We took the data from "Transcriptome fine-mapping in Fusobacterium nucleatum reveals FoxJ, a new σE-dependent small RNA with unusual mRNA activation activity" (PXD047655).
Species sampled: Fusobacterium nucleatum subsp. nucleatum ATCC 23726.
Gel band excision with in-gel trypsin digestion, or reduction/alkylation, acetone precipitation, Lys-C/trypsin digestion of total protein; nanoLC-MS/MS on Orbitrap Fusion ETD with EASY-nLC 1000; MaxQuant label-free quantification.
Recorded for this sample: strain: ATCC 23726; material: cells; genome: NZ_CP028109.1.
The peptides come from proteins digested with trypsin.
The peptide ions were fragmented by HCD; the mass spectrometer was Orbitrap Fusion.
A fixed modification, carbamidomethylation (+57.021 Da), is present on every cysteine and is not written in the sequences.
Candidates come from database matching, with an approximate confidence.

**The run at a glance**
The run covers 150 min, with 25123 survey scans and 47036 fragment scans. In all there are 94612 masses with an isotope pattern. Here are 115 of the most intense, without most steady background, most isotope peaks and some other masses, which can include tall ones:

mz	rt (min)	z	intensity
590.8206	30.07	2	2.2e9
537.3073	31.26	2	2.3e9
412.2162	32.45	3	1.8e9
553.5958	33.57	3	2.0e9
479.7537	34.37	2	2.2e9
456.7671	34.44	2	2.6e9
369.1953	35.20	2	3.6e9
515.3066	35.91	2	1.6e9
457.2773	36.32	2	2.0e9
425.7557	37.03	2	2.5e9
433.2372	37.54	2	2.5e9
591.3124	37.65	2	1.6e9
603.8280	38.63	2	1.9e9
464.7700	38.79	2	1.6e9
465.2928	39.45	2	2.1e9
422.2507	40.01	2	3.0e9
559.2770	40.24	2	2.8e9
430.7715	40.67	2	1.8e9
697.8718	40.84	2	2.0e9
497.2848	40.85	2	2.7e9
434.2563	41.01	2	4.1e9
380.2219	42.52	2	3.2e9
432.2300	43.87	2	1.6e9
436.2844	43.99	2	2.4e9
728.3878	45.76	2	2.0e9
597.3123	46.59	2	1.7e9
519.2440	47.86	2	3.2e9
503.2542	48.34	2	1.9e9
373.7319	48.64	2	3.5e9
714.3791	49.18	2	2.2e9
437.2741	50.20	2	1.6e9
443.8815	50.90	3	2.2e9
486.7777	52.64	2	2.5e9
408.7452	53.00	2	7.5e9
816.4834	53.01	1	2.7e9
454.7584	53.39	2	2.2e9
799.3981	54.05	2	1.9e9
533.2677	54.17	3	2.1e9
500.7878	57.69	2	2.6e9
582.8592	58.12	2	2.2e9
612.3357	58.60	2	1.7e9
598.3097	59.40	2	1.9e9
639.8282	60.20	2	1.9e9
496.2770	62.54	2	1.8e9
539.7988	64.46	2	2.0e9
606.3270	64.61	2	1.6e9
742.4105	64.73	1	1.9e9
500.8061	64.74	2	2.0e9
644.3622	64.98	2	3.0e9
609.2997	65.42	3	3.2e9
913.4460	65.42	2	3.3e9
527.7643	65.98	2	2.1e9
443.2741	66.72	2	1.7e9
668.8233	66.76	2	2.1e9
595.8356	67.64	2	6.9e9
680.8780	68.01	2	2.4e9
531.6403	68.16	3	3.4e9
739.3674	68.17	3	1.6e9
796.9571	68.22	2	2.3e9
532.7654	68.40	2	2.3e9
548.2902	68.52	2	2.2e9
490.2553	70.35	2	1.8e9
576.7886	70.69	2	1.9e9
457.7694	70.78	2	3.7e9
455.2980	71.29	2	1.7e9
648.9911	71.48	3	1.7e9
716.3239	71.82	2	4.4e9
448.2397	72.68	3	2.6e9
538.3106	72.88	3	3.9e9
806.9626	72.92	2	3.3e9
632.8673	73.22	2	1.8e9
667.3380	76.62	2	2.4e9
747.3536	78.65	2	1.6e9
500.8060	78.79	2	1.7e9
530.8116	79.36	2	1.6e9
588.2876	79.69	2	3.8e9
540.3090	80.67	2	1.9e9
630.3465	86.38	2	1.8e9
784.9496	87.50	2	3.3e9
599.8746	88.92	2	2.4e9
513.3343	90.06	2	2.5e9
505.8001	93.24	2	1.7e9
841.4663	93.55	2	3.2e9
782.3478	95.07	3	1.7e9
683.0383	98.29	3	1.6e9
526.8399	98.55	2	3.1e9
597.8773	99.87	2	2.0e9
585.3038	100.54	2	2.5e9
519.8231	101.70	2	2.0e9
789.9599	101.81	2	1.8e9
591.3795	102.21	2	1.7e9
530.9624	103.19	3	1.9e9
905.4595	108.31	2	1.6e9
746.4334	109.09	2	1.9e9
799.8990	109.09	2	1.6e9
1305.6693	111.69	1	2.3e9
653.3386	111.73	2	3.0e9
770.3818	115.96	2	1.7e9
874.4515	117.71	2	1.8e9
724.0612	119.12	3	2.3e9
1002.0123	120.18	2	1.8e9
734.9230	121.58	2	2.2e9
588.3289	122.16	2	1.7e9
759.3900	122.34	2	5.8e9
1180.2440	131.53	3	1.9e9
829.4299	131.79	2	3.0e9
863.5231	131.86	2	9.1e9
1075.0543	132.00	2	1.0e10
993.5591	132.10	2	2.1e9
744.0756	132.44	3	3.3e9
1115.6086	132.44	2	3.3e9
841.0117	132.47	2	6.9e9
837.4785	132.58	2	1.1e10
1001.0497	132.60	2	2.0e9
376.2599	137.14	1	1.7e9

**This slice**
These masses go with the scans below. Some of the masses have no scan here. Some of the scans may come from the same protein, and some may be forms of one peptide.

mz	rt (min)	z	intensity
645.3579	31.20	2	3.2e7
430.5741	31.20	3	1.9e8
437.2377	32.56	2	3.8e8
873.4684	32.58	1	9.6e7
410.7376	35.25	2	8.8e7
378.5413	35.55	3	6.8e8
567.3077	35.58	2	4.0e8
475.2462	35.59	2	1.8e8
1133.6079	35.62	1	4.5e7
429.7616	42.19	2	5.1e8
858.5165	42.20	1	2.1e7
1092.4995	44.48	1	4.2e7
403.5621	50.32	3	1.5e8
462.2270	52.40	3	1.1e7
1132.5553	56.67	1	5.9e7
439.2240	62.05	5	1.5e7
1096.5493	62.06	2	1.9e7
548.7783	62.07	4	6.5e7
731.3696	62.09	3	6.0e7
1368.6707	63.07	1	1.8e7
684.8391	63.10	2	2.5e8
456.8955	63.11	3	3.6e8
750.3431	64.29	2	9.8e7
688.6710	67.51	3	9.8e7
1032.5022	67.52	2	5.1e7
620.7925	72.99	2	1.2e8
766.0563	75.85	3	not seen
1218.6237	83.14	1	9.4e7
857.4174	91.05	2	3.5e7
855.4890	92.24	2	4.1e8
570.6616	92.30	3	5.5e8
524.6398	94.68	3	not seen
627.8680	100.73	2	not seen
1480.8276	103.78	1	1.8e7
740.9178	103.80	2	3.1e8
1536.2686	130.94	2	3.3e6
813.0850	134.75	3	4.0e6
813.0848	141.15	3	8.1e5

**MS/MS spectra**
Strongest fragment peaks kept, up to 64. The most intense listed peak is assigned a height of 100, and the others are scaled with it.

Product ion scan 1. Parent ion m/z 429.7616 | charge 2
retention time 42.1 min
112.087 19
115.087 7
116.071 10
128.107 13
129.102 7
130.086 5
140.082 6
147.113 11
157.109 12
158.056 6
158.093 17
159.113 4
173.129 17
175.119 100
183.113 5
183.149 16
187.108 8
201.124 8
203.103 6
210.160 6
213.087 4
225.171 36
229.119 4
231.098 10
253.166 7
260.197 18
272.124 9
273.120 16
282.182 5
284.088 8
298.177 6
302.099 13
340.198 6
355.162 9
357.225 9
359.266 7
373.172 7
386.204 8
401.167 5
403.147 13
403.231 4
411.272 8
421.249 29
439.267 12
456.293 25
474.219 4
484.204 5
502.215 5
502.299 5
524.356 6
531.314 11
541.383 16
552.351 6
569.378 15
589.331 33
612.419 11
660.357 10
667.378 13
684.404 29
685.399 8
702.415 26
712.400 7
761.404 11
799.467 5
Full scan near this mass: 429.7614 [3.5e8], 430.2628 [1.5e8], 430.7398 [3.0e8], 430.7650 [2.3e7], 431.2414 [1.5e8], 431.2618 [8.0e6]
Ion assignments: [(175.119, "y1"), (403.231, "y3"), (502.299, "y4"), (589.331, "y5"), (702.415, "y6"), (357.225, "b3"), (456.293, "b4"), (569.378, "b5"), (684.404, "b6"), (157.109, "y1-H2O"), (158.093, "y1-NH3"), (273.120, "y2-NH3"), (386.204, "y3-NH3"), (253.166, "b2-NH3"), (340.198, "b3-NH3"), (439.267, "b4-NH3"), (552.351, "b5-NH3"), (667.378, "b6-NH3"), (541.383, "a5"), (421.249, "parent-NH3++"), (159.113, "int. SV-CO"), (187.108, "int. SV"), (229.119, "int. LD"), (112.087, "immonium R-NH3")]
Likeliest peptide: RISVLDR (prob. 99%)
From: Pyruvate synthase (nifJ, D5RD18)
Probable co-eluting peptide: VTEGDVLK (2+), giving y1 147.113, b2 201.124, y2 260.197, y3 359.266, b5 502.215, y5 531.314, y6 660.357, y7 761.404

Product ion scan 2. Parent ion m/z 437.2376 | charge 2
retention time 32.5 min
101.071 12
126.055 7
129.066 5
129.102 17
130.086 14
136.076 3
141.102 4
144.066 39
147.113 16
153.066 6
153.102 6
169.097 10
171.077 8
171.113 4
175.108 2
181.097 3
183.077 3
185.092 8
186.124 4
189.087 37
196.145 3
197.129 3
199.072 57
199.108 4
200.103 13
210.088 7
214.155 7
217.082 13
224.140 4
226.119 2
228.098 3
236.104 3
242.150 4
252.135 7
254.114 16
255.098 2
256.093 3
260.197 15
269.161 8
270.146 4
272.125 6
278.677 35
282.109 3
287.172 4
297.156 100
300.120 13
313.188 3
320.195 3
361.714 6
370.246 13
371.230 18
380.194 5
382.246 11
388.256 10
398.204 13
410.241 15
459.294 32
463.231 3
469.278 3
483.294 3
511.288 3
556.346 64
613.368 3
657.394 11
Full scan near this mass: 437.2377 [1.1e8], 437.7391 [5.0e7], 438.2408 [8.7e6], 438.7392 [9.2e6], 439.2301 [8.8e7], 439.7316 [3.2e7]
Ion assignments: [(147.113, "y1"), (260.197, "y2"), (388.256, "y3"), (459.294, "y4"), (556.346, "y5"), (278.677, "y5++"), (657.394, "y6"), (217.082, "b2"), (129.102, "y1-H2O"), (130.086, "y1-NH3"), (370.246, "y3-H2O"), (371.230, "y3-NH3"), (320.195, "y6-H2O++"), (199.072, "b2-H2O"), (300.120, "b3-H2O"), (189.087, "a2"), (141.102, "int. PA-CO"), (169.097, "int. PA"), (171.113, "int. TP-CO"), (181.097, "int. TP-H2O"), (199.108, "int. TP"), (200.103, "int. AQ"), (214.155, "int. QI-CO"), (242.150, "int. QI"), (252.135, "int. TPA-H2O"), (270.146, "int. TPA"), (297.156, "int. PAQ"), (313.188, "int. AQI"), (398.204, "int. TPAQ"), (410.241, "int. PAQI"), (101.071, "immonium Q")]
Likeliest peptide: DTTPAQIK (prob. 99%)
From: Pyruvate synthase (nifJ, D5RD18)

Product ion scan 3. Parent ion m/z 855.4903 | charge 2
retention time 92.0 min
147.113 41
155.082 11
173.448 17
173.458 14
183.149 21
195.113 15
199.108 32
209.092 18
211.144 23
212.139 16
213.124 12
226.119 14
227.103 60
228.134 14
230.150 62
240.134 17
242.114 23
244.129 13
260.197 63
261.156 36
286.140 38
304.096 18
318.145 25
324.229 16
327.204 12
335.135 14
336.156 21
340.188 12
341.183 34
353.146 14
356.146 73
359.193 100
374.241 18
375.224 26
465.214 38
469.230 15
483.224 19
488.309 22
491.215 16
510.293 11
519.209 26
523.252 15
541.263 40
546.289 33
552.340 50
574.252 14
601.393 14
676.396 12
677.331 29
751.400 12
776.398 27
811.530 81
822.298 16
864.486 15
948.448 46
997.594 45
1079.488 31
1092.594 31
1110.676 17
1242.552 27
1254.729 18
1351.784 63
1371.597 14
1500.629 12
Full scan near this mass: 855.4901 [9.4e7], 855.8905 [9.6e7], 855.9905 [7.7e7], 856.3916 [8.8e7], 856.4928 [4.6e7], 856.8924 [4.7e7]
Ion assignments: [(147.113, "y1"), (260.197, "y2"), (375.224, "y3"), (488.309, "y4"), (601.393, "y5"), (811.530, "y7"), (997.594, "y9"), (1110.676, "y10"), (1254.729, "y12"), (1351.784, "y13"), (676.396, "y13++"), (230.150, "b2"), (359.193, "b3"), (212.139, "b2-H2O"), (213.124, "b2-NH3"), (341.183, "b3-H2O"), (546.289, "b11-H2O++"), (242.114, "int. PGS"), (324.229, "int. PLL"), (541.263, "int. PGSLGE"), (552.340, "int. PLLLD")]
Likeliest peptide: TKEPGSLGEPLLLDIK (prob. 99%)
From: Pyruvate synthase (nifJ, D5RD18)
Probable co-eluting peptide: IPEEYMGDVMGDLNK (2+), giving b2 211.144, y2 261.156, b3 340.188, y3 374.241, b4 469.230, y6 677.331, y7 776.398, y9 948.448, y10 1079.488, y11 1242.552, y12 1371.597, y13 1500.629

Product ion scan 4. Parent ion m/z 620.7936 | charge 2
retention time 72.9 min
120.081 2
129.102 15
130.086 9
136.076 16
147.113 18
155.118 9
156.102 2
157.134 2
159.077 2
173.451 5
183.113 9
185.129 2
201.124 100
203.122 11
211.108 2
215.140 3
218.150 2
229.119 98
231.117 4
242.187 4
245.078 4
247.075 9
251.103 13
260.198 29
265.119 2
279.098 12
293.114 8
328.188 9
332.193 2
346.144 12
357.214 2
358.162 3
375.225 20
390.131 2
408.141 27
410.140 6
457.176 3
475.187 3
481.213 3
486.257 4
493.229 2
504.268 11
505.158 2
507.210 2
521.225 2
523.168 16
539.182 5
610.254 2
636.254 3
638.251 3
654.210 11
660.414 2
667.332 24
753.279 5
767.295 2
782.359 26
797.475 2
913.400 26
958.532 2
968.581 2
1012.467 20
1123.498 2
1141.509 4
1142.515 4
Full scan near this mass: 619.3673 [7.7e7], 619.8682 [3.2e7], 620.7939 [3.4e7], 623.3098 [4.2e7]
Ion assignments: [(147.113, "y1"), (260.198, "y2"), (375.225, "y3"), (504.268, "y4"), (667.332, "y5"), (782.359, "y6"), (913.400, "y7"), (1012.467, "y8"), (1141.509, "y9"), (229.119, "b2"), (328.188, "b3"), (129.102, "y1-H2O"), (130.086, "y1-NH3"), (242.187, "y2-H2O"), (357.214, "y3-H2O"), (486.257, "y4-H2O"), (1123.498, "y9-H2O"), (211.108, "b2-H2O"), (201.124, "a2"), (203.122, "int. VM-CO"), (231.117, "int. VM"), (245.078, "int. ED"), (247.075, "int. MD"), (251.103, "int. DY-CO"), (265.119, "int. YE-CO"), (279.098, "int. DY"), (293.114, "int. YE"), (346.144, "int. VMD"), (358.162, "int. EDL"), (390.131, "int. DYE-H2O"), (408.141, "int. DYE"), (410.140, "int. MDY"), (475.187, "int. EVMD"), (521.225, "int. YEDL"), (523.168, "int. DYED"), (539.182, "int. MDYE"), (136.076, "immonium Y"), (1142.515, "y9 M+1")]
Likeliest peptide: VEVMDYEDLK (prob. 99%)
From: Pyruvate synthase (nifJ, D5RD18)

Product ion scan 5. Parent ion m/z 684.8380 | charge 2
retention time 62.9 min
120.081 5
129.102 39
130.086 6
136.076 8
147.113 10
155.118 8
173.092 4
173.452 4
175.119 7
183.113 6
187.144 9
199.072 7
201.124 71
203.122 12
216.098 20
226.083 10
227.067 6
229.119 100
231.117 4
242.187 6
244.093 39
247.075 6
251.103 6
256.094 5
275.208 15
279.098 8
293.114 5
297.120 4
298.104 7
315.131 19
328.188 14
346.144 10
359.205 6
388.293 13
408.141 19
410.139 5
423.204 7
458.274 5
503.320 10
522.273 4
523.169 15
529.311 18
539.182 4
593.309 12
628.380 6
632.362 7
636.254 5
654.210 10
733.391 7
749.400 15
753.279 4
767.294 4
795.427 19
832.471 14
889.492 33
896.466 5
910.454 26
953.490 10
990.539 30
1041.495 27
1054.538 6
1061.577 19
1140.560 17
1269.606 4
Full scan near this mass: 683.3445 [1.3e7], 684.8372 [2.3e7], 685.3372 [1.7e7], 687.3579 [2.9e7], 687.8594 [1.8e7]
Against scan 4, this peptide measures about 128.09 Da heavier. The peaks in common include scan 4's b2, b3 and y1. Shifted by that mass: that scan's y2 to 388.293 (y3 here), y3 to 503.320 (y4 here), y4 to 632.362 (y5 here), y5 to 795.427 (y6 here), y6 to 910.454 (y7 here).
Ion assignments: [(147.113, "y1"), (275.208, "y2"), (388.293, "y3"), (503.320, "y4"), (632.362, "y5"), (795.427, "y6"), (910.454, "y7"), (1041.495, "y8"), (1140.560, "y9"), (1269.606, "y10"), (229.119, "b2"), (328.188, "b3"), (129.102, "y1-H2O"), (130.086, "y1-NH3"), (201.124, "a2"), (203.122, "int. VM-CO"), (231.117, "int. VM"), (242.187, "int. LK"), (247.075, "int. MD"), (251.103, "int. DY-CO"), (279.098, "int. DY"), (293.114, "int. YE"), (346.144, "int. VMD"), (408.141, "int. DYE"), (410.139, "int. MDY"), (523.169, "int. DYED"), (539.182, "int. MDYE"), (136.076, "immonium Y")]
Likeliest peptide: VEVMDYEDLKK (prob. 99%)
From: Pyruvate synthase (nifJ, D5RD18)

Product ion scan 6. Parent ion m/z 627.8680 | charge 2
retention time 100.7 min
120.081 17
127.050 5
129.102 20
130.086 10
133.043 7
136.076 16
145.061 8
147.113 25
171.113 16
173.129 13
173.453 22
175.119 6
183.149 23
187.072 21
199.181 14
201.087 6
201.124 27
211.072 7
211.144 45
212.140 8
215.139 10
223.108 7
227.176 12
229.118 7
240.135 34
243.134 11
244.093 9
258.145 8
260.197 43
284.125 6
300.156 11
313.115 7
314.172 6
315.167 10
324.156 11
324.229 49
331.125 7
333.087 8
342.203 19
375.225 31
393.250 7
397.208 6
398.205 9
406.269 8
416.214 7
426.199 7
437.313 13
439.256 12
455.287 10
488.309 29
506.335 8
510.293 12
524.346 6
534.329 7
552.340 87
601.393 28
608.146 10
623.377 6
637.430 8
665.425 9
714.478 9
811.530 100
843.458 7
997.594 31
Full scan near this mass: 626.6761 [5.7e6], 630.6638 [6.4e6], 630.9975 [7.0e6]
Against scan 3, the neutral mass is about 455.24 Da lighter. Shared peaks include scan 3's y1, y2, y3, y4, y5, y7 and y9.
Ion assignments: [(147.113, "y1"), (260.197, "y2"), (375.225, "y3"), (488.309, "y4"), (601.393, "y5"), (714.478, "y6"), (811.530, "y7"), (406.269, "y7++"), (997.594, "y9"), (145.061, "b2"), (258.145, "b3"), (315.167, "b4"), (129.102, "y1-H2O"), (130.086, "y1-NH3"), (127.050, "b2-H2O"), (240.135, "b3-H2O"), (426.199, "b5-H2O"), (284.125, "int. GEP"), (300.156, "int. LGE"), (324.229, "int. PLL"), (342.203, "int. LLD"), (397.208, "int. LGEP"), (437.313, "int. PLLL"), (455.287, "int. LLLD"), (552.340, "int. PLLLD"), (665.425, "int. PLLLDI")]
Likeliest peptide: GSLGEPLLLDIK (prob. 99%)
From: Pyruvate synthase (nifJ, D5RD18)

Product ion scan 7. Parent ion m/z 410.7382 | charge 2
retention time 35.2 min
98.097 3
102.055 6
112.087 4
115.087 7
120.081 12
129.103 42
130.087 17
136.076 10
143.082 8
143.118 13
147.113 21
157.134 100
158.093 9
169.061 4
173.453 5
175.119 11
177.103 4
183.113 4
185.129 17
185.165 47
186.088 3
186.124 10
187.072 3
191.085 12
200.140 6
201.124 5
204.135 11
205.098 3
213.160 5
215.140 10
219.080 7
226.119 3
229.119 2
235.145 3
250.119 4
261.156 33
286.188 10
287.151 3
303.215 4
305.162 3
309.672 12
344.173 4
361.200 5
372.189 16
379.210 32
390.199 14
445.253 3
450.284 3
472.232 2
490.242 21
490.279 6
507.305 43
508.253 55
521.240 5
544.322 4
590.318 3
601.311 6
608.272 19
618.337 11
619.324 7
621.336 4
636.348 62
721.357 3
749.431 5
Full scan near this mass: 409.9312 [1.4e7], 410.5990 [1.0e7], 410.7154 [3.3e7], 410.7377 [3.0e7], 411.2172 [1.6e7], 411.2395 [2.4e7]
Ion assignments: [(147.113, "y1"), (303.215, "y2"), (450.284, "y3"), (507.305, "y4"), (636.348, "y5"), (749.431, "y6"), (185.129, "b2"), (129.103, "y1-H2O"), (130.087, "y1-NH3"), (286.188, "y2-NH3"), (490.279, "y4-NH3"), (618.337, "y5-H2O"), (619.324, "y5-NH3"), (309.672, "y5-H2O++"), (157.134, "a2"), (361.200, "int. GFR"), (490.242, "int. EGFR"), (102.055, "immonium E"), (112.087, "immonium R-NH3"), (120.081, "immonium F")]
Likeliest peptide: ALEGFRK (prob. 98%)
From: Pyruvate synthase (nifJ, D5RD18)
Probable co-eluting peptide: VISMEGGK (2+), giving y2 204.135, b2 213.160, y3 261.156, y4 390.199, y5 521.240, y6 608.272, y7 721.357

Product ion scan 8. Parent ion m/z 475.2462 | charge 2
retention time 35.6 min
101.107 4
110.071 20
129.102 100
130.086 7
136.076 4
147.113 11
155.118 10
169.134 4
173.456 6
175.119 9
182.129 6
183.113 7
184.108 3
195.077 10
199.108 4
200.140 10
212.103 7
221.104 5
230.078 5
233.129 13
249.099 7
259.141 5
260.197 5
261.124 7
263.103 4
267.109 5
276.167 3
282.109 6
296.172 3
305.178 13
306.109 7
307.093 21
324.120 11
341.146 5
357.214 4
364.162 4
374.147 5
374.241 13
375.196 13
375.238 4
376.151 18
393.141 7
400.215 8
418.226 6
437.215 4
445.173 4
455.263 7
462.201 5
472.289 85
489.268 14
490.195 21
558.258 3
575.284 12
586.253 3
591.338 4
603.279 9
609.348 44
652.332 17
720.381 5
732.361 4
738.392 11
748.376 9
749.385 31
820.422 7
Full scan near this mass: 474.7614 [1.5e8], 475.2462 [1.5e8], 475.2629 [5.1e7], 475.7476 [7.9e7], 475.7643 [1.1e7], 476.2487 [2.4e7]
Ion assignments: [(175.119, "y1"), (276.167, "y2"), (375.238, "y3"), (472.289, "y4"), (609.348, "y5"), (305.178, "y5++"), (738.392, "y6"), (418.226, "y7++"), (212.103, "b2"), (341.146, "b3"), (259.141, "y2-NH3"), (455.263, "y4-NH3"), (591.338, "y5-H2O"), (296.172, "y5-H2O++"), (720.381, "y6-H2O"), (195.077, "b2-NH3"), (324.120, "b3-NH3"), (184.108, "a2"), (364.162, "int. PEH"), (110.071, "immonium H")]
Likeliest peptide: NPEHPVTR (prob. 99%)
From: Pyruvate synthase (nifJ, D5RD18)

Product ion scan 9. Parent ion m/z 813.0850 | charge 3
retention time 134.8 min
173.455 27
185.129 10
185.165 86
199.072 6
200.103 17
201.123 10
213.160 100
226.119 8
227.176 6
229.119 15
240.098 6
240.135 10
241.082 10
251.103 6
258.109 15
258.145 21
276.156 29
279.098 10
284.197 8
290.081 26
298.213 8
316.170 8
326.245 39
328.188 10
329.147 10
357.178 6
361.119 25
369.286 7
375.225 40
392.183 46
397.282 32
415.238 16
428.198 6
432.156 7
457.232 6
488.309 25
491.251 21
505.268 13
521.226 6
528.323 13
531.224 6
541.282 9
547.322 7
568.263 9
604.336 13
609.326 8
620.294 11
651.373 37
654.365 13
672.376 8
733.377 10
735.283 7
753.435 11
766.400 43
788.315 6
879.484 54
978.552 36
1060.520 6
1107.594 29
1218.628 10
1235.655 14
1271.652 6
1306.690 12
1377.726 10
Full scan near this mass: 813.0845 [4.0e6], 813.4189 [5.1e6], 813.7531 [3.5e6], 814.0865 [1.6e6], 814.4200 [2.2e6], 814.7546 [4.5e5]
Ion assignments: [(276.156, "y2"), (375.225, "y3"), (488.309, "y4"), (651.373, "y5"), (766.400, "y6"), (879.484, "y7"), (978.552, "y8"), (1107.594, "y9"), (1235.655, "y10"), (1306.690, "y11"), (1377.726, "y12"), (213.160, "b2"), (326.245, "b3"), (397.282, "b4"), (528.323, "b5"), (672.376, "b7"), (1060.520, "b10"), (258.145, "y2-H2O"), (1218.628, "y10-NH3"), (609.326, "y10-H2O++"), (654.365, "b7-H2O"), (753.435, "b8-H2O"), (185.165, "a2"), (369.286, "a4"), (185.129, "int. IA"), (200.103, "int. AQ"), (201.123, "int. EV-CO"), (227.176, "int. II"), (229.119, "int. EV"), (240.098, "int. QE-H2O"), (251.103, "int. DY-CO"), (258.109, "int. QE"), (279.098, "int. DY"), (290.081, "int. CE"), (298.213, "int. IIA"), (316.170, "int. IAM"), (328.188, "int. VID"), (329.147, "int. AQE"), (357.178, "int. QEV"), (361.119, "int. CEA"), (392.183, "int. IDY"), (432.156, "int. CEAA"), (457.232, "int. EVID"), (491.251, "int. VIDY"), (505.268, "int. IDYL")]
Likeliest peptide: VIIAMGSVCEAAQEVIDYLVEK (prob. 80%); or IIVAMGSVCEAAQEVIDYLVEK (prob. 15%)
More than one peptide fits the precursor and some of the fragments.
From: Pyruvate synthase (nifJ, D5RD18), if the peptide is right

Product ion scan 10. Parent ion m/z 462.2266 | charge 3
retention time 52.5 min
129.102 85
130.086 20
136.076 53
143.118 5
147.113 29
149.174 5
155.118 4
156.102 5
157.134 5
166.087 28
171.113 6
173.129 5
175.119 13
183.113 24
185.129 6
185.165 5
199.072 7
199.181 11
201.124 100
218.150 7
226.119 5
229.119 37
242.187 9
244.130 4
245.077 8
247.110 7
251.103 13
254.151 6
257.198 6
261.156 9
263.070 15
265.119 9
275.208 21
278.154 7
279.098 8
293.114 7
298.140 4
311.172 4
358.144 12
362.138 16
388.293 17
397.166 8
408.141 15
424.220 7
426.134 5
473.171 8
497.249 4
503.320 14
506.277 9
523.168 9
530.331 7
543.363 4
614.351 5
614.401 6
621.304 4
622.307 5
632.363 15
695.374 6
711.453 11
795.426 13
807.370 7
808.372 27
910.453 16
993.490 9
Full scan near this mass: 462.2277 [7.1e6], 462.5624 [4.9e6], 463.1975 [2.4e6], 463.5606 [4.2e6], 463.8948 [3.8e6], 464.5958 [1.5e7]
Compared with scan 5, the neutral mass is about 16.00 Da heavier. The peaks in common include scan 5's b2, y1, y2, y3, y4, y5, y6 and y7.
Ion assignments: [(147.113, "y1"), (275.208, "y2"), (388.293, "y3"), (503.320, "y4"), (632.363, "y5"), (795.426, "y6"), (910.453, "y7"), (229.119, "b2"), (129.102, "y1-H2O"), (130.086, "y1-NH3"), (257.198, "y2-H2O"), (614.351, "y5-H2O"), (993.490, "y8-CH4SO"), (201.124, "a2"), (362.138, "int. VM[Oxidation]D"), (408.141, "int. DYE"), (426.134, "int. M[Oxidation]DY"), (523.168, "int. DYED"), (136.076, "immonium Y")]
Likeliest peptide: VEVM[Oxidation]DYEDLKK (prob. 99%)
From: Pyruvate synthase (nifJ, D5RD18)

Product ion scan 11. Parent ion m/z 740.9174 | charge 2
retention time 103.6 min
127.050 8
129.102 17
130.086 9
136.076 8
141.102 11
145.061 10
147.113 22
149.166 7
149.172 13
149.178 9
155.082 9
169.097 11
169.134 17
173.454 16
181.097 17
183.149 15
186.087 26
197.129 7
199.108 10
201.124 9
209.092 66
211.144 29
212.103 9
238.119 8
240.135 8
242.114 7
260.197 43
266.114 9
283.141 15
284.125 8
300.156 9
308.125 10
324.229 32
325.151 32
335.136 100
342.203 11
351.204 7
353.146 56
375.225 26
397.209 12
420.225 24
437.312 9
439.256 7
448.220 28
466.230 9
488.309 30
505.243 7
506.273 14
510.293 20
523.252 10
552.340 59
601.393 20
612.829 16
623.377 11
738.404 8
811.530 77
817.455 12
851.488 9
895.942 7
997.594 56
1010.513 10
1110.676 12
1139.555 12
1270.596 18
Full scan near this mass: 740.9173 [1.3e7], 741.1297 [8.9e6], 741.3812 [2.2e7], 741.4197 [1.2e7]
Compared with scan 6, the neutral mass is about 226.10 Da heavier. Recurring here: scan 6's y1, y2, y3, y4, y5, y7 and y9.
Ion assignments: [(147.113, "y1"), (260.197, "y2"), (375.225, "y3"), (488.309, "y4"), (601.393, "y5"), (811.530, "y7"), (997.594, "y9"), (1110.676, "y10"), (284.125, "b3"), (129.102, "y1-H2O"), (130.086, "y1-NH3"), (209.092, "b2-H2O"), (266.114, "b3-H2O"), (353.146, "b4-H2O"), (466.230, "b5-H2O"), (523.252, "b6-H2O"), (199.108, "a2"), (242.114, "int. PGS"), (300.156, "int. LGE"), (324.229, "int. PLL"), (342.203, "int. LLD"), (397.209, "int. LGEP"), (437.312, "int. PLLL"), (552.340, "int. PLLLD")]
Likeliest peptide: EPGSLGEPLLLDIK (prob. 99%)
From: Pyruvate synthase (nifJ, D5RD18)

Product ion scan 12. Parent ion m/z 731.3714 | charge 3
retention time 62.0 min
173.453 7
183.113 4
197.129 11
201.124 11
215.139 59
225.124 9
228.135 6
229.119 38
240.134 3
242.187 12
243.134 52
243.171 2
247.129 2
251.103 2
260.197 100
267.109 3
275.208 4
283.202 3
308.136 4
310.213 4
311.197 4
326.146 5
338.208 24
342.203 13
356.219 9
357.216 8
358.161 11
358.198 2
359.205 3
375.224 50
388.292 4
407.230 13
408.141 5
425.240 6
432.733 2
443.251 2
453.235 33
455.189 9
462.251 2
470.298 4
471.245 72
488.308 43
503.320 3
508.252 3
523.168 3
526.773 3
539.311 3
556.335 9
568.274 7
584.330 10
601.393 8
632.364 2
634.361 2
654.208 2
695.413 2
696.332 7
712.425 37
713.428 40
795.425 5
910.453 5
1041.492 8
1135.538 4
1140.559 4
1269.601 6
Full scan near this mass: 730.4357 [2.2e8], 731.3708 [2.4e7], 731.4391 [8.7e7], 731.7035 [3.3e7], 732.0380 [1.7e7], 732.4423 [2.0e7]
Relative to scan 5, this peptide measures about 823.43 Da heavier. The peaks in common include that scan's y3, y4, y5, y6, y7, y8, y9 and y10.
Ion assignments: [(275.208, "y2"), (388.292, "y3"), (503.320, "y4"), (632.364, "y5"), (795.425, "y6"), (910.453, "y7"), (1041.492, "y8"), (1140.559, "y9"), (1269.601, "y10"), (326.146, "b3"), (455.189, "b4"), (568.274, "b5"), (696.332, "b6"), (462.251, "b8++"), (526.773, "b9++"), (308.136, "b3-H2O")]
Likeliest peptide: TSHEIQKVEVMDYEDLKK (prob. 90%)
From: Pyruvate synthase (nifJ, D5RD18)

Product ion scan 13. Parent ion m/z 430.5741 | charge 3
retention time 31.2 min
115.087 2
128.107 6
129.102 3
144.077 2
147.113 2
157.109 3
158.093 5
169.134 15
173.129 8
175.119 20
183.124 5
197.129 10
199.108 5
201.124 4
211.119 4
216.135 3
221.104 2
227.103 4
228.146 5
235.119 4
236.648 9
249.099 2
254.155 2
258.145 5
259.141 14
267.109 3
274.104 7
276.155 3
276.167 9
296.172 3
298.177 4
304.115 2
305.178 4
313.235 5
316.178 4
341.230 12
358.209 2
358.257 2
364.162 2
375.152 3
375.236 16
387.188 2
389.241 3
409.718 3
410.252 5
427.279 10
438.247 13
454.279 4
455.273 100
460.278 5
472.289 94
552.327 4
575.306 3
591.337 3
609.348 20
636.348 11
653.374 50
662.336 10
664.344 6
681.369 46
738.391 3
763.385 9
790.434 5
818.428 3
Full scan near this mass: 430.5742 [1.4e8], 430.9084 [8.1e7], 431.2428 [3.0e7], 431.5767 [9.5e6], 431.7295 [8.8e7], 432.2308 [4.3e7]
Relative to scan 8, the neutral mass is about 340.22 Da heavier. Recurring here: scan 8's y1, y2, y3, y4, y5, y5++ and y6. Shifted by that mass: that scan's b2 to 552.327 (b5 here), b3 to 681.369 (b6 here).
Ion assignments: [(175.119, "y1"), (276.167, "y2"), (375.236, "y3"), (472.289, "y4"), (236.648, "y4++"), (609.348, "y5"), (305.178, "y5++"), (738.391, "y6"), (228.146, "b2"), (341.230, "b3"), (455.273, "b4"), (552.327, "b5"), (681.369, "b6"), (818.428, "b7"), (409.718, "b7++"), (157.109, "y1-H2O"), (158.093, "y1-NH3"), (259.141, "y2-NH3"), (358.209, "y3-NH3"), (454.279, "y4-H2O"), (591.337, "y5-H2O"), (296.172, "y5-H2O++"), (211.119, "b2-NH3"), (438.247, "b4-NH3"), (664.344, "b6-NH3"), (313.235, "a3"), (427.279, "a4"), (653.374, "a6"), (790.434, "a7"), (169.134, "int. PV-CO"), (173.129, "int. VT-CO"), (197.129, "int. PV"), (199.108, "int. PE-CO"), (201.124, "int. VT"), (227.103, "int. PE"), (235.119, "int. HP"), (249.099, "int. EH-H2O"), (267.109, "int. EH"), (298.177, "int. PVT"), (364.162, "int. PEH")]
Likeliest peptide: RALNPEHPVTR (prob. 99%)
From: Pyruvate synthase (nifJ, D5RD18)

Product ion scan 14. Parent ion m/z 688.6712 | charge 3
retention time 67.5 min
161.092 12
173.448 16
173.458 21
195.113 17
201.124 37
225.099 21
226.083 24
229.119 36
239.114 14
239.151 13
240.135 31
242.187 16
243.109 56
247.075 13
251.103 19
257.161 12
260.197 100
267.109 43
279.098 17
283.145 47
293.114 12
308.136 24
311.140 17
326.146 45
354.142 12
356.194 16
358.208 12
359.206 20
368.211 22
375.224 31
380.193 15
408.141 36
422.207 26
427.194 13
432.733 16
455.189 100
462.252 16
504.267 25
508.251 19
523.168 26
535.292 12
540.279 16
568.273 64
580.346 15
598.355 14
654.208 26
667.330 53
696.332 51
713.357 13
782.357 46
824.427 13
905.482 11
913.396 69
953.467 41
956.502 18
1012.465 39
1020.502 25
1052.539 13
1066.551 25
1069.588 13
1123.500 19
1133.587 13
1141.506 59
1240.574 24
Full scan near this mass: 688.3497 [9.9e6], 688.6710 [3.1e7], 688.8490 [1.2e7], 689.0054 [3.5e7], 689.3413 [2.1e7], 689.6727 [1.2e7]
Against scan 12, the neutral mass is about 128.10 Da lighter. The peaks in common include that scan's b3, b4, b5, b6 and b8++. Moved by the same mass: that scan's y3 to 260.197 (y2 here), y4 to 375.224 (y3 here), y5 to 504.267 (y4 here), y6 to 667.330 (y5 here), y7 to 782.357 (y6 here).
Ion assignments: [(260.197, "y2"), (375.224, "y3"), (504.267, "y4"), (667.330, "y5"), (782.357, "y6"), (913.396, "y7"), (1012.465, "y8"), (1141.506, "y9"), (1240.574, "y10"), (326.146, "b3"), (455.189, "b4"), (568.273, "b5"), (696.332, "b6"), (824.427, "b7"), (462.252, "b8++"), (1052.539, "b9"), (242.187, "y2-H2O"), (1123.500, "y9-H2O"), (308.136, "b3-H2O"), (905.482, "b8-H2O"), (1133.587, "b10-H2O"), (161.092, "a2"), (427.194, "a4"), (540.279, "a5"), (201.124, "int. VE-CO"), (225.099, "int. SH"), (229.119, "int. VE"), (239.114, "int. HE-CO"), (247.075, "int. MD"), (251.103, "int. DY-CO"), (257.161, "int. QK"), (267.109, "int. HE"), (279.098, "int. DY"), (293.114, "int. YE"), (354.142, "int. SHE"), (380.193, "int. HEI"), (408.141, "int. DYE"), (508.251, "int. HEIQ"), (523.168, "int. DYED")]
Likeliest peptide: TSHEIQKVEVMDYEDLK (prob. 99%)
From: Pyruvate synthase (nifJ, D5RD18)
Probable co-eluting peptide: NQIEENLLM[Oxidation]QK (2+), giving b2 243.109, b3 356.194, y3 422.207, y4 535.292, y8 1020.502

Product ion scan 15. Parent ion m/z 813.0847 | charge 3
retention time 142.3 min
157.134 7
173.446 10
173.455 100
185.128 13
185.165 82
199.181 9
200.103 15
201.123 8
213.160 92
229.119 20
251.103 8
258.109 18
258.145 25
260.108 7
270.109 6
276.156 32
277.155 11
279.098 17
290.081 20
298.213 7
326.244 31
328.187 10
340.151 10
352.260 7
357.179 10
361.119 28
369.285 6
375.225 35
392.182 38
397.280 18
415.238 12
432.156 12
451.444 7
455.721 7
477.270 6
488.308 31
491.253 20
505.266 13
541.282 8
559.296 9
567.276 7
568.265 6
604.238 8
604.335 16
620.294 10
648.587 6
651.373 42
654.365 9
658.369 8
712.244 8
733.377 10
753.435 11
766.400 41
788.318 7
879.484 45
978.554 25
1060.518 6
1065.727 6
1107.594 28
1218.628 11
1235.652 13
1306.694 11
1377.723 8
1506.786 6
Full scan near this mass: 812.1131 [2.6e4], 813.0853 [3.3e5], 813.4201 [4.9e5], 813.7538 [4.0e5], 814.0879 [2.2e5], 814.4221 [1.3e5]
Ion assignments: [(276.156, "y2"), (375.225, "y3"), (488.308, "y4"), (651.373, "y5"), (766.400, "y6"), (879.484, "y7"), (978.554, "y8"), (1107.594, "y9"), (1235.652, "y10"), (1306.694, "y11"), (1377.723, "y12"), (213.160, "b2"), (326.244, "b3"), (397.280, "b4"), (1060.518, "b10"), (258.145, "y2-H2O"), (1218.628, "y10-NH3"), (654.365, "b7-H2O"), (753.435, "b8-H2O"), (185.165, "a2"), (369.285, "a4"), (157.134, "int. IA-CO"), (185.128, "int. IA"), (200.103, "int. AQ"), (201.123, "int. EV-CO"), (229.119, "int. EV"), (251.103, "int. DY-CO"), (258.109, "int. QE"), (260.108, "int. VC"), (277.155, "int. YL"), (279.098, "int. DY"), (290.081, "int. CE"), (298.213, "int. IIA"), (328.187, "int. VID"), (357.179, "int. QEV"), (361.119, "int. CEA"), (392.182, "int. IDY"), (432.156, "int. CEAA"), (491.253, "int. VIDY"), (505.266, "int. IDYL")]
Likeliest peptide: VIIAMGSVCEAAQEVIDYLVEK (prob. 98%)
From: Pyruvate synthase (nifJ, D5RD18)

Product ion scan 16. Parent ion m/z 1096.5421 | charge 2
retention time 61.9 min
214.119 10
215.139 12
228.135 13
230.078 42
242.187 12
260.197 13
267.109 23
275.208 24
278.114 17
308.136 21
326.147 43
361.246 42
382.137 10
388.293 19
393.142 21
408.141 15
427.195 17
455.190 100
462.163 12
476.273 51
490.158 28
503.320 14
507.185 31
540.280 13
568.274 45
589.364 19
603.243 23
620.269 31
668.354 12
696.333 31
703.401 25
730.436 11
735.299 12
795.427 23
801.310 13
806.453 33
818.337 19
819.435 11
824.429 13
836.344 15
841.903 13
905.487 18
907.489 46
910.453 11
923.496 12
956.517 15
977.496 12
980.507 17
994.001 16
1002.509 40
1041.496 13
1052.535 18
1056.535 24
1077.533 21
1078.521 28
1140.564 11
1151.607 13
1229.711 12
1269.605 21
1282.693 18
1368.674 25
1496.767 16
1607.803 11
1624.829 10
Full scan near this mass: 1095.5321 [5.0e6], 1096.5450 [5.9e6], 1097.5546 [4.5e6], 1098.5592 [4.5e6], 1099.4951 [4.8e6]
The same neutral mass as scan 12, in a different charge state and at about the same time. Recurring here: that scan's y2, y3, y4, y6, y7, y8, y9 and y10.
Ion assignments: [(275.208, "y2"), (388.293, "y3"), (503.320, "y4"), (795.427, "y6"), (910.453, "y7"), (1041.496, "y8"), (1140.564, "y9"), (1269.605, "y10"), (1368.674, "y11"), (1496.767, "y12"), (1624.829, "y13"), (1002.509, "y16++"), (326.147, "b3"), (455.190, "b4"), (568.274, "b5"), (696.333, "b6"), (824.429, "b7"), (923.496, "b8"), (1052.535, "b9"), (1151.607, "b10"), (1607.803, "y13-NH3"), (994.001, "y16-NH3++"), (308.136, "b3-H2O"), (905.487, "b8-H2O"), (427.195, "a4"), (540.280, "a5"), (242.187, "int. LK"), (267.109, "int. HE"), (408.141, "int. DYE")]
Likeliest peptide: TSHEIQKVEVMDYEDLKK (prob. 85%)
From: Pyruvate synthase (nifJ, D5RD18)

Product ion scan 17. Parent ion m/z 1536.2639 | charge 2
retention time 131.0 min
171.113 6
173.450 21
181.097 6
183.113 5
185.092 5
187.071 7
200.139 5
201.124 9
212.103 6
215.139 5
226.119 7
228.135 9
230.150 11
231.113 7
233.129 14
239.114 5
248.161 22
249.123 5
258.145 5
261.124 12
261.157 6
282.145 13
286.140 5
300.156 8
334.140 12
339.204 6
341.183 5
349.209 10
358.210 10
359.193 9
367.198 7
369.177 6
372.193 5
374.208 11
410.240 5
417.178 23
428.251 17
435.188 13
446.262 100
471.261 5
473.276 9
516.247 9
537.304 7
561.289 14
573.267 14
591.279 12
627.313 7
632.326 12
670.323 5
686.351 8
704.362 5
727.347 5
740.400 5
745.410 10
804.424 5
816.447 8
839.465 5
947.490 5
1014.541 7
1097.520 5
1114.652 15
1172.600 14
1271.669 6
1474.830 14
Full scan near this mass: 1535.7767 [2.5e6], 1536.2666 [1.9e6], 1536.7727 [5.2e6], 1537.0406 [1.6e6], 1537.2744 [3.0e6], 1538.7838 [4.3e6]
Ion assignments: [(248.161, "y2"), (349.209, "y3"), (446.262, "y4"), (561.289, "y5"), (632.326, "y6"), (745.410, "y7"), (816.447, "y8"), (947.490, "y9"), (1172.600, "y12"), (1271.669, "y13"), (187.071, "b2"), (334.140, "b3"), (435.188, "b4"), (591.279, "b6"), (704.362, "b7"), (230.150, "y2-H2O"), (428.251, "y4-H2O"), (417.178, "b4-H2O"), (516.247, "b5-H2O"), (573.267, "b6-H2O"), (686.351, "b7-H2O"), (171.113, "int. GI"), (183.113, "int. TV-H2O"), (201.124, "int. TV"), (226.119, "int. GPA"), (231.113, "int. FT-H2O"), (239.114, "int. TH"), (249.123, "int. FT"), (258.145, "int. TVG"), (286.140, "int. EVG"), (300.156, "int. LAD")]
Likeliest peptide: DAFTVGIVDDVTHTSLEVGPAMALADPTTK (prob. 99%)
From: Pyruvate synthase (nifJ, D5RD18)

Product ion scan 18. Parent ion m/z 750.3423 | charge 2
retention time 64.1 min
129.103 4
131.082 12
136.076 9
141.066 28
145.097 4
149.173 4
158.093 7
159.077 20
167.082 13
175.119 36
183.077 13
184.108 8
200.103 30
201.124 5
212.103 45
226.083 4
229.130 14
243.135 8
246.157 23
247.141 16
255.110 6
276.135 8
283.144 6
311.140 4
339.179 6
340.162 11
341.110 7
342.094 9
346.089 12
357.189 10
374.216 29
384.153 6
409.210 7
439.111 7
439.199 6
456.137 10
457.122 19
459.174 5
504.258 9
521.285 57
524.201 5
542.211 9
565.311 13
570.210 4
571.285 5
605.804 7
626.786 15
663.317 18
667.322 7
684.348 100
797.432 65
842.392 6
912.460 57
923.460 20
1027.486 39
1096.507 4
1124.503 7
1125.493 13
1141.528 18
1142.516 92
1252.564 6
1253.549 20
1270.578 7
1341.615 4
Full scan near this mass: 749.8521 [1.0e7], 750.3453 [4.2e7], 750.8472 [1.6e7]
Ion assignments: [(175.119, "y1"), (246.157, "y2"), (374.216, "y3"), (521.285, "y4"), (684.348, "y5"), (797.432, "y6"), (912.460, "y7"), (1027.486, "y8"), (1142.516, "y9"), (1270.578, "y10"), (1341.615, "y11"), (159.077, "b2"), (158.093, "y1-NH3"), (229.130, "y2-NH3"), (357.189, "y3-NH3"), (504.258, "y4-NH3"), (667.322, "y5-NH3"), (1124.503, "y9-H2O"), (1125.493, "y9-NH3"), (1252.564, "y10-H2O"), (1253.549, "y10-NH3"), (626.786, "y10-H2O++"), (141.066, "b2-H2O"), (212.103, "b3-H2O"), (340.162, "b4-H2O"), (131.082, "a2"), (200.103, "int. AQ"), (276.135, "int. FQ"), (283.144, "int. YF-CO"), (311.140, "int. YF"), (346.089, "int. N[Deamidated]DD"), (439.199, "int. YFQ"), (459.174, "int. N[Deamidated]DDI"), (136.076, "immonium Y")]
Likeliest peptide: GTAQN[Deamidated]DDIYFQAR (prob. 99%)
From: Pyruvate synthase (nifJ, D5RD18)

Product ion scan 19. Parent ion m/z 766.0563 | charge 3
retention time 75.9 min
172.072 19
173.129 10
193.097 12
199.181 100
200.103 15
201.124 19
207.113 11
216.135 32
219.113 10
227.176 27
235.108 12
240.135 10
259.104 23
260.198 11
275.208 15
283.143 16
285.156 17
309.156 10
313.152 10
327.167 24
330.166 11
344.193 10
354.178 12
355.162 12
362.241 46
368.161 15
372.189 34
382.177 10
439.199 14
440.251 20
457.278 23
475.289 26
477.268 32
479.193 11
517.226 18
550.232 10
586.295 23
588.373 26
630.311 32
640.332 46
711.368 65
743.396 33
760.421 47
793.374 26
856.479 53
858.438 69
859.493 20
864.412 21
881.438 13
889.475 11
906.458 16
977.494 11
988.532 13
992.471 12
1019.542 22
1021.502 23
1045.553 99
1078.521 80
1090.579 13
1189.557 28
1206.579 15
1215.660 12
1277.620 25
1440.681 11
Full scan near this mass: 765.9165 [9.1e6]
Ion assignments: [(275.208, "y2"), (362.241, "y3"), (477.268, "y4"), (640.332, "y5"), (711.368, "y6"), (858.438, "y7"), (1021.502, "y8"), (1078.521, "y9"), (1206.579, "y10"), (1277.620, "y11"), (1440.681, "y12"), (227.176, "b2"), (743.396, "b7"), (856.479, "b8"), (1019.542, "b9"), (1090.579, "b10"), (1189.557, "y10-NH3"), (630.311, "y11-H2O++"), (199.181, "a2"), (200.103, "int. AQ"), (207.113, "int. YA-CO"), (216.135, "int. SK"), (219.113, "int. FA"), (235.108, "int. YA"), (330.166, "int. TDL"), (368.161, "int. GYF"), (382.177, "int. YFA"), (439.199, "int. GYFA")]
Likeliest peptide: IIGDKTDLYAQGYFAYDSKK (prob. 99%)
From: Pyruvate synthase (nifJ, D5RD18)
Probable co-eluting peptide: LSNGIGEVGDINTLK (2+), giving b2 201.124, y2 260.198, b4 372.189, y4 475.289, y5 588.373, y7 760.421, y8 859.493, y9 988.532, y10 1045.553, y12 1215.660

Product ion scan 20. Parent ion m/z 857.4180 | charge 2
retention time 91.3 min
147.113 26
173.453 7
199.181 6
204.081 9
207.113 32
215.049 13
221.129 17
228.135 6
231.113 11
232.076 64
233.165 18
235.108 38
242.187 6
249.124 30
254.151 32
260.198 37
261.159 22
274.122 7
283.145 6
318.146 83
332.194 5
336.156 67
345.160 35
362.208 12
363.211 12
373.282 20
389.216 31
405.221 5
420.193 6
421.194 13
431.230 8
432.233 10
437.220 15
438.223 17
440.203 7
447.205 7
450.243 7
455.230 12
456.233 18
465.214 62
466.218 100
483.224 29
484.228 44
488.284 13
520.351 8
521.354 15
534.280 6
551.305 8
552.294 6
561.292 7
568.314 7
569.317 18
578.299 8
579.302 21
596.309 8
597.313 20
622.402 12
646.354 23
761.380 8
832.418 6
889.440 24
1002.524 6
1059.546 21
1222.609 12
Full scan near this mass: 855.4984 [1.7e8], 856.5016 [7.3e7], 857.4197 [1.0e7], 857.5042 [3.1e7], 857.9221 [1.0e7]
Ion assignments: [(147.113, "y1"), (261.159, "y2"), (332.194, "y3"), (389.216, "y4"), (488.284, "y5"), (646.354, "y7"), (761.380, "y8"), (832.418, "y9"), (889.440, "y10"), (1002.524, "y11"), (1059.546, "y12"), (1222.609, "y13"), (232.076, "b2"), (345.160, "b3"), (204.081, "a2"), (228.135, "int. GLG"), (421.194, "int. CLF")]
Likeliest peptide: ACLFYGLGADGTVGANK (prob. 99%)
From: Pyruvate synthase (nifJ, D5RD18)

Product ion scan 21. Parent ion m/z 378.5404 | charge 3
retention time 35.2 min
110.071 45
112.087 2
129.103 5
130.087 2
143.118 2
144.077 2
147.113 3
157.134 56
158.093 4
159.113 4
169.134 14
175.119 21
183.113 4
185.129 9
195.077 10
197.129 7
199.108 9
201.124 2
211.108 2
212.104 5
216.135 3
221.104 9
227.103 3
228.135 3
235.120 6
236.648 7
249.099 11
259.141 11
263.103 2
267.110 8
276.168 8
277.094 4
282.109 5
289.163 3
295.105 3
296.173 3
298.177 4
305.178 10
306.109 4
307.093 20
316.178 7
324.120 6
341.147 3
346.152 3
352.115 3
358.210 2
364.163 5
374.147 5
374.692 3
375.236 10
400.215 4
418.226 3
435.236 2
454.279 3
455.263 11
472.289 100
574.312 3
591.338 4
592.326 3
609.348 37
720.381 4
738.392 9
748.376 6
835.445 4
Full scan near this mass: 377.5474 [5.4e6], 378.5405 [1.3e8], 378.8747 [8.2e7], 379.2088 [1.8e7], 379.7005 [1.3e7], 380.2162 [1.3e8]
Compared with scan 13, the neutral mass is about 156.10 Da lighter. The peaks in common include scan 13's y1, y2, y3, y4, y4++, y5, y5++ and y6. Shifted by that mass: scan 13's b3 to 185.129 (b2 here).
Ion assignments: [(175.119, "y1"), (276.168, "y2"), (375.236, "y3"), (472.289, "y4"), (236.648, "y4++"), (609.348, "y5"), (305.178, "y5++"), (738.392, "y6"), (835.445, "y7"), (418.226, "y7++"), (185.129, "b2"), (158.093, "y1-NH3"), (259.141, "y2-NH3"), (358.210, "y3-NH3"), (454.279, "y4-H2O"), (455.263, "y4-NH3"), (228.135, "y4-NH3++"), (591.338, "y5-H2O"), (592.326, "y5-NH3"), (296.173, "y5-H2O++"), (720.381, "y6-H2O"), (157.134, "a2"), (169.134, "int. PV-CO"), (183.113, "int. VT-H2O"), (197.129, "int. PV"), (199.108, "int. PE-CO"), (201.124, "int. VT"), (212.104, "int. NP"), (227.103, "int. PE"), (235.120, "int. HP"), (249.099, "int. EH-H2O"), (267.110, "int. EH"), (298.177, "int. PVT"), (341.147, "int. NPE"), (346.152, "int. PEH-H2O"), (364.163, "int. PEH"), (435.236, "int. HPVT"), (110.071, "immonium H"), (112.087, "immonium R-NH3")]
Likeliest peptide: ALNPEHPVTR (prob. 99%)
From: Pyruvate synthase (nifJ, D5RD18)

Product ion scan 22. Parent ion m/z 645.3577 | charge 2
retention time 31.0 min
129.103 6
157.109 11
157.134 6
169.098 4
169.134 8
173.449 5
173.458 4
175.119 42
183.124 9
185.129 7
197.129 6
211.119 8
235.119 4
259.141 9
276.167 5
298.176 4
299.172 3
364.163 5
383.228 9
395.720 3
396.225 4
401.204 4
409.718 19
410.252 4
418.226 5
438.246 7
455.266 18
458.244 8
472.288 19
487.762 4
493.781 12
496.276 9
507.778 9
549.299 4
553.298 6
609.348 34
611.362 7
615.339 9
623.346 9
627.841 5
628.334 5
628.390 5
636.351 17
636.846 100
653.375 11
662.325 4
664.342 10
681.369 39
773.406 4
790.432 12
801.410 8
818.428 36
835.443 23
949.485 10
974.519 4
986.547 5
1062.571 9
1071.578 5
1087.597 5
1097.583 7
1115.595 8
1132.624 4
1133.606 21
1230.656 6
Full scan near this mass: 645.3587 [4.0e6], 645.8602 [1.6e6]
Same neutral mass as scan 13, in a different charge state and at about the same time. The peaks in common include that scan's b6, b7, b7++, y1, y2, y4 and y5.
Ion assignments: [(175.119, "y1"), (276.167, "y2"), (472.288, "y4"), (609.348, "y5"), (835.443, "y7"), (418.226, "y7++"), (949.485, "y8"), (1062.571, "y9"), (1133.606, "y10"), (681.369, "b6"), (818.428, "b7"), (409.718, "b7++"), (458.244, "b8++"), (507.778, "b9++"), (1115.595, "b10"), (157.109, "y1-H2O"), (259.141, "y2-NH3"), (211.119, "b2-NH3"), (438.246, "b4-NH3"), (664.342, "b6-NH3"), (401.204, "b7-NH3++"), (1097.583, "b10-H2O"), (549.299, "b10-H2O++"), (653.375, "a6"), (790.432, "a7"), (1087.597, "a10"), (636.351, "parent-H2O++"), (636.846, "parent-NH3++"), (157.134, "int. AL-CO"), (169.134, "int. PV-CO"), (185.129, "int. AL"), (197.129, "int. PV"), (235.119, "int. HP"), (298.176, "int. PVT"), (299.172, "int. ALN"), (364.163, "int. PEH"), (396.225, "int. ALNP")]
Likeliest peptide: RALNPEHPVTR (prob. 99%)
From: Pyruvate synthase (nifJ, D5RD18)

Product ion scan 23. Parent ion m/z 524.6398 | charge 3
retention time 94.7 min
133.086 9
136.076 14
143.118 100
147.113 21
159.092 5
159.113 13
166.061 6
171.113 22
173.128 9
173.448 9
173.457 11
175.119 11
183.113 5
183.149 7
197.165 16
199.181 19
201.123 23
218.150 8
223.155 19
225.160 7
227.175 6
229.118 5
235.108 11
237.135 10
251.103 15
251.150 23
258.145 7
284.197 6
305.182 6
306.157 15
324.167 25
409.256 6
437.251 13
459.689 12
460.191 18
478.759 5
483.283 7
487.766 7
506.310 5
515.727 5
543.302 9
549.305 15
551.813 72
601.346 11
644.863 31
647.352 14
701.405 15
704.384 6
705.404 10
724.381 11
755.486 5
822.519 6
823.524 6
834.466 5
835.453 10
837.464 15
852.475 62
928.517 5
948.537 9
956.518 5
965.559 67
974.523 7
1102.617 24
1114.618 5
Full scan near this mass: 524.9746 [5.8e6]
Ion assignments: [(147.113, "y1"), (218.150, "y2"), (305.182, "y3"), (549.305, "y5"), (705.404, "y6"), (852.475, "y7"), (965.559, "y8"), (483.283, "y8++"), (1102.617, "y9"), (551.813, "y9++"), (601.346, "y10++"), (644.863, "y11++"), (701.405, "y12++"), (171.113, "b2"), (284.197, "b3"), (201.123, "y2-NH3"), (834.466, "y7-H2O"), (835.453, "y7-NH3"), (948.537, "y8-NH3"), (543.302, "y9-NH3++"), (143.118, "a2"), (199.181, "int. LI-CO"), (223.155, "int. HL-CO"), (227.175, "int. LI"), (235.108, "int. FS"), (237.135, "int. VH"), (251.150, "int. HL"), (306.157, "int. SVH-H2O"), (324.167, "int. SVH"), (437.251, "int. ISVH")]
Likeliest peptide: GLISVHLFRPFSAK (prob. 99%)
From: Pyruvate synthase (nifJ, D5RD18)

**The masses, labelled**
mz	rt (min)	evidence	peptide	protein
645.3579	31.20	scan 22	RALNPEHPVTR	nifJ
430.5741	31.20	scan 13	RALNPEHPVTR	nifJ
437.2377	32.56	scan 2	DTTPAQIK	nifJ
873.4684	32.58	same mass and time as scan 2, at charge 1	DTTPAQIK	nifJ
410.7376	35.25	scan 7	ALEGFRK	nifJ
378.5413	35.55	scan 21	ALNPEHPVTR	nifJ
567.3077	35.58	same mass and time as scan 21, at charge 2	ALNPEHPVTR	nifJ
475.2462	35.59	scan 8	NPEHPVTR	nifJ
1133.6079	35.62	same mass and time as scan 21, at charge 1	ALNPEHPVTR	nifJ
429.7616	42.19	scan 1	RISVLDR	nifJ
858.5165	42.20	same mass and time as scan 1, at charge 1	RISVLDR	nifJ
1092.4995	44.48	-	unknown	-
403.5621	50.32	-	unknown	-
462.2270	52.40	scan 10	VEVM[Oxidation]DYEDLKK	nifJ
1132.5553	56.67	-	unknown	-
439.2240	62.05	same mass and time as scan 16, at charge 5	TSHEIQKVEVMDYEDLKK	nifJ
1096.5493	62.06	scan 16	TSHEIQKVEVMDYEDLKK	nifJ
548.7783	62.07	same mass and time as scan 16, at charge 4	TSHEIQKVEVMDYEDLKK	nifJ
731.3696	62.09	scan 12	TSHEIQKVEVMDYEDLKK	nifJ
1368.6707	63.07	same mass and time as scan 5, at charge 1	VEVMDYEDLKK	nifJ
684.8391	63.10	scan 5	VEVMDYEDLKK	nifJ
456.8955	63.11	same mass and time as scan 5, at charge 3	VEVMDYEDLKK	nifJ
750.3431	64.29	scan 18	GTAQN[Deamidated]DDIYFQAR	nifJ
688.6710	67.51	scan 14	TSHEIQKVEVMDYEDLK	nifJ
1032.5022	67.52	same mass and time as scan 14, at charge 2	TSHEIQKVEVMDYEDLK	nifJ
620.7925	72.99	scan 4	VEVMDYEDLK	nifJ
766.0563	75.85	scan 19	IIGDKTDLYAQGYFAYDSKK	nifJ
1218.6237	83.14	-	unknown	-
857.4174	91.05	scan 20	ACLFYGLGADGTVGANK	nifJ
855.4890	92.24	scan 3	TKEPGSLGEPLLLDIK	nifJ
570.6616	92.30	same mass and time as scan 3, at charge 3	TKEPGSLGEPLLLDIK	nifJ
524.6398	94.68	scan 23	GLISVHLFRPFSAK	nifJ
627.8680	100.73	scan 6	GSLGEPLLLDIK	nifJ
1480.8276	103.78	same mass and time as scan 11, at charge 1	EPGSLGEPLLLDIK	nifJ
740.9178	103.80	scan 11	EPGSLGEPLLLDIK	nifJ
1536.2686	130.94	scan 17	DAFTVGIVDDVTHTSLEVGPAMALADPTTK	nifJ
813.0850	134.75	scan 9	VIIAMGSVCEAAQEVIDYLVEK (uncertain)	nifJ, if the peptide is right
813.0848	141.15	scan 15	VIIAMGSVCEAAQEVIDYLVEK	nifJ

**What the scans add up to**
- Scans 1, 2, 3, 4, 5, 6, 7, 8, 10, 11, 12, 13, 14, 15, 16, 17, 18, 19, 20, 21, 22 and 23: 19 peptides of Pyruvate synthase (nifJ, D5RD18). These scans cover residues 176-193, 199-229, 272-293, 298-311, 323-345, 368-375, 388-434 and 439-458 of its 1188 residues. Scan 9 may belong here too.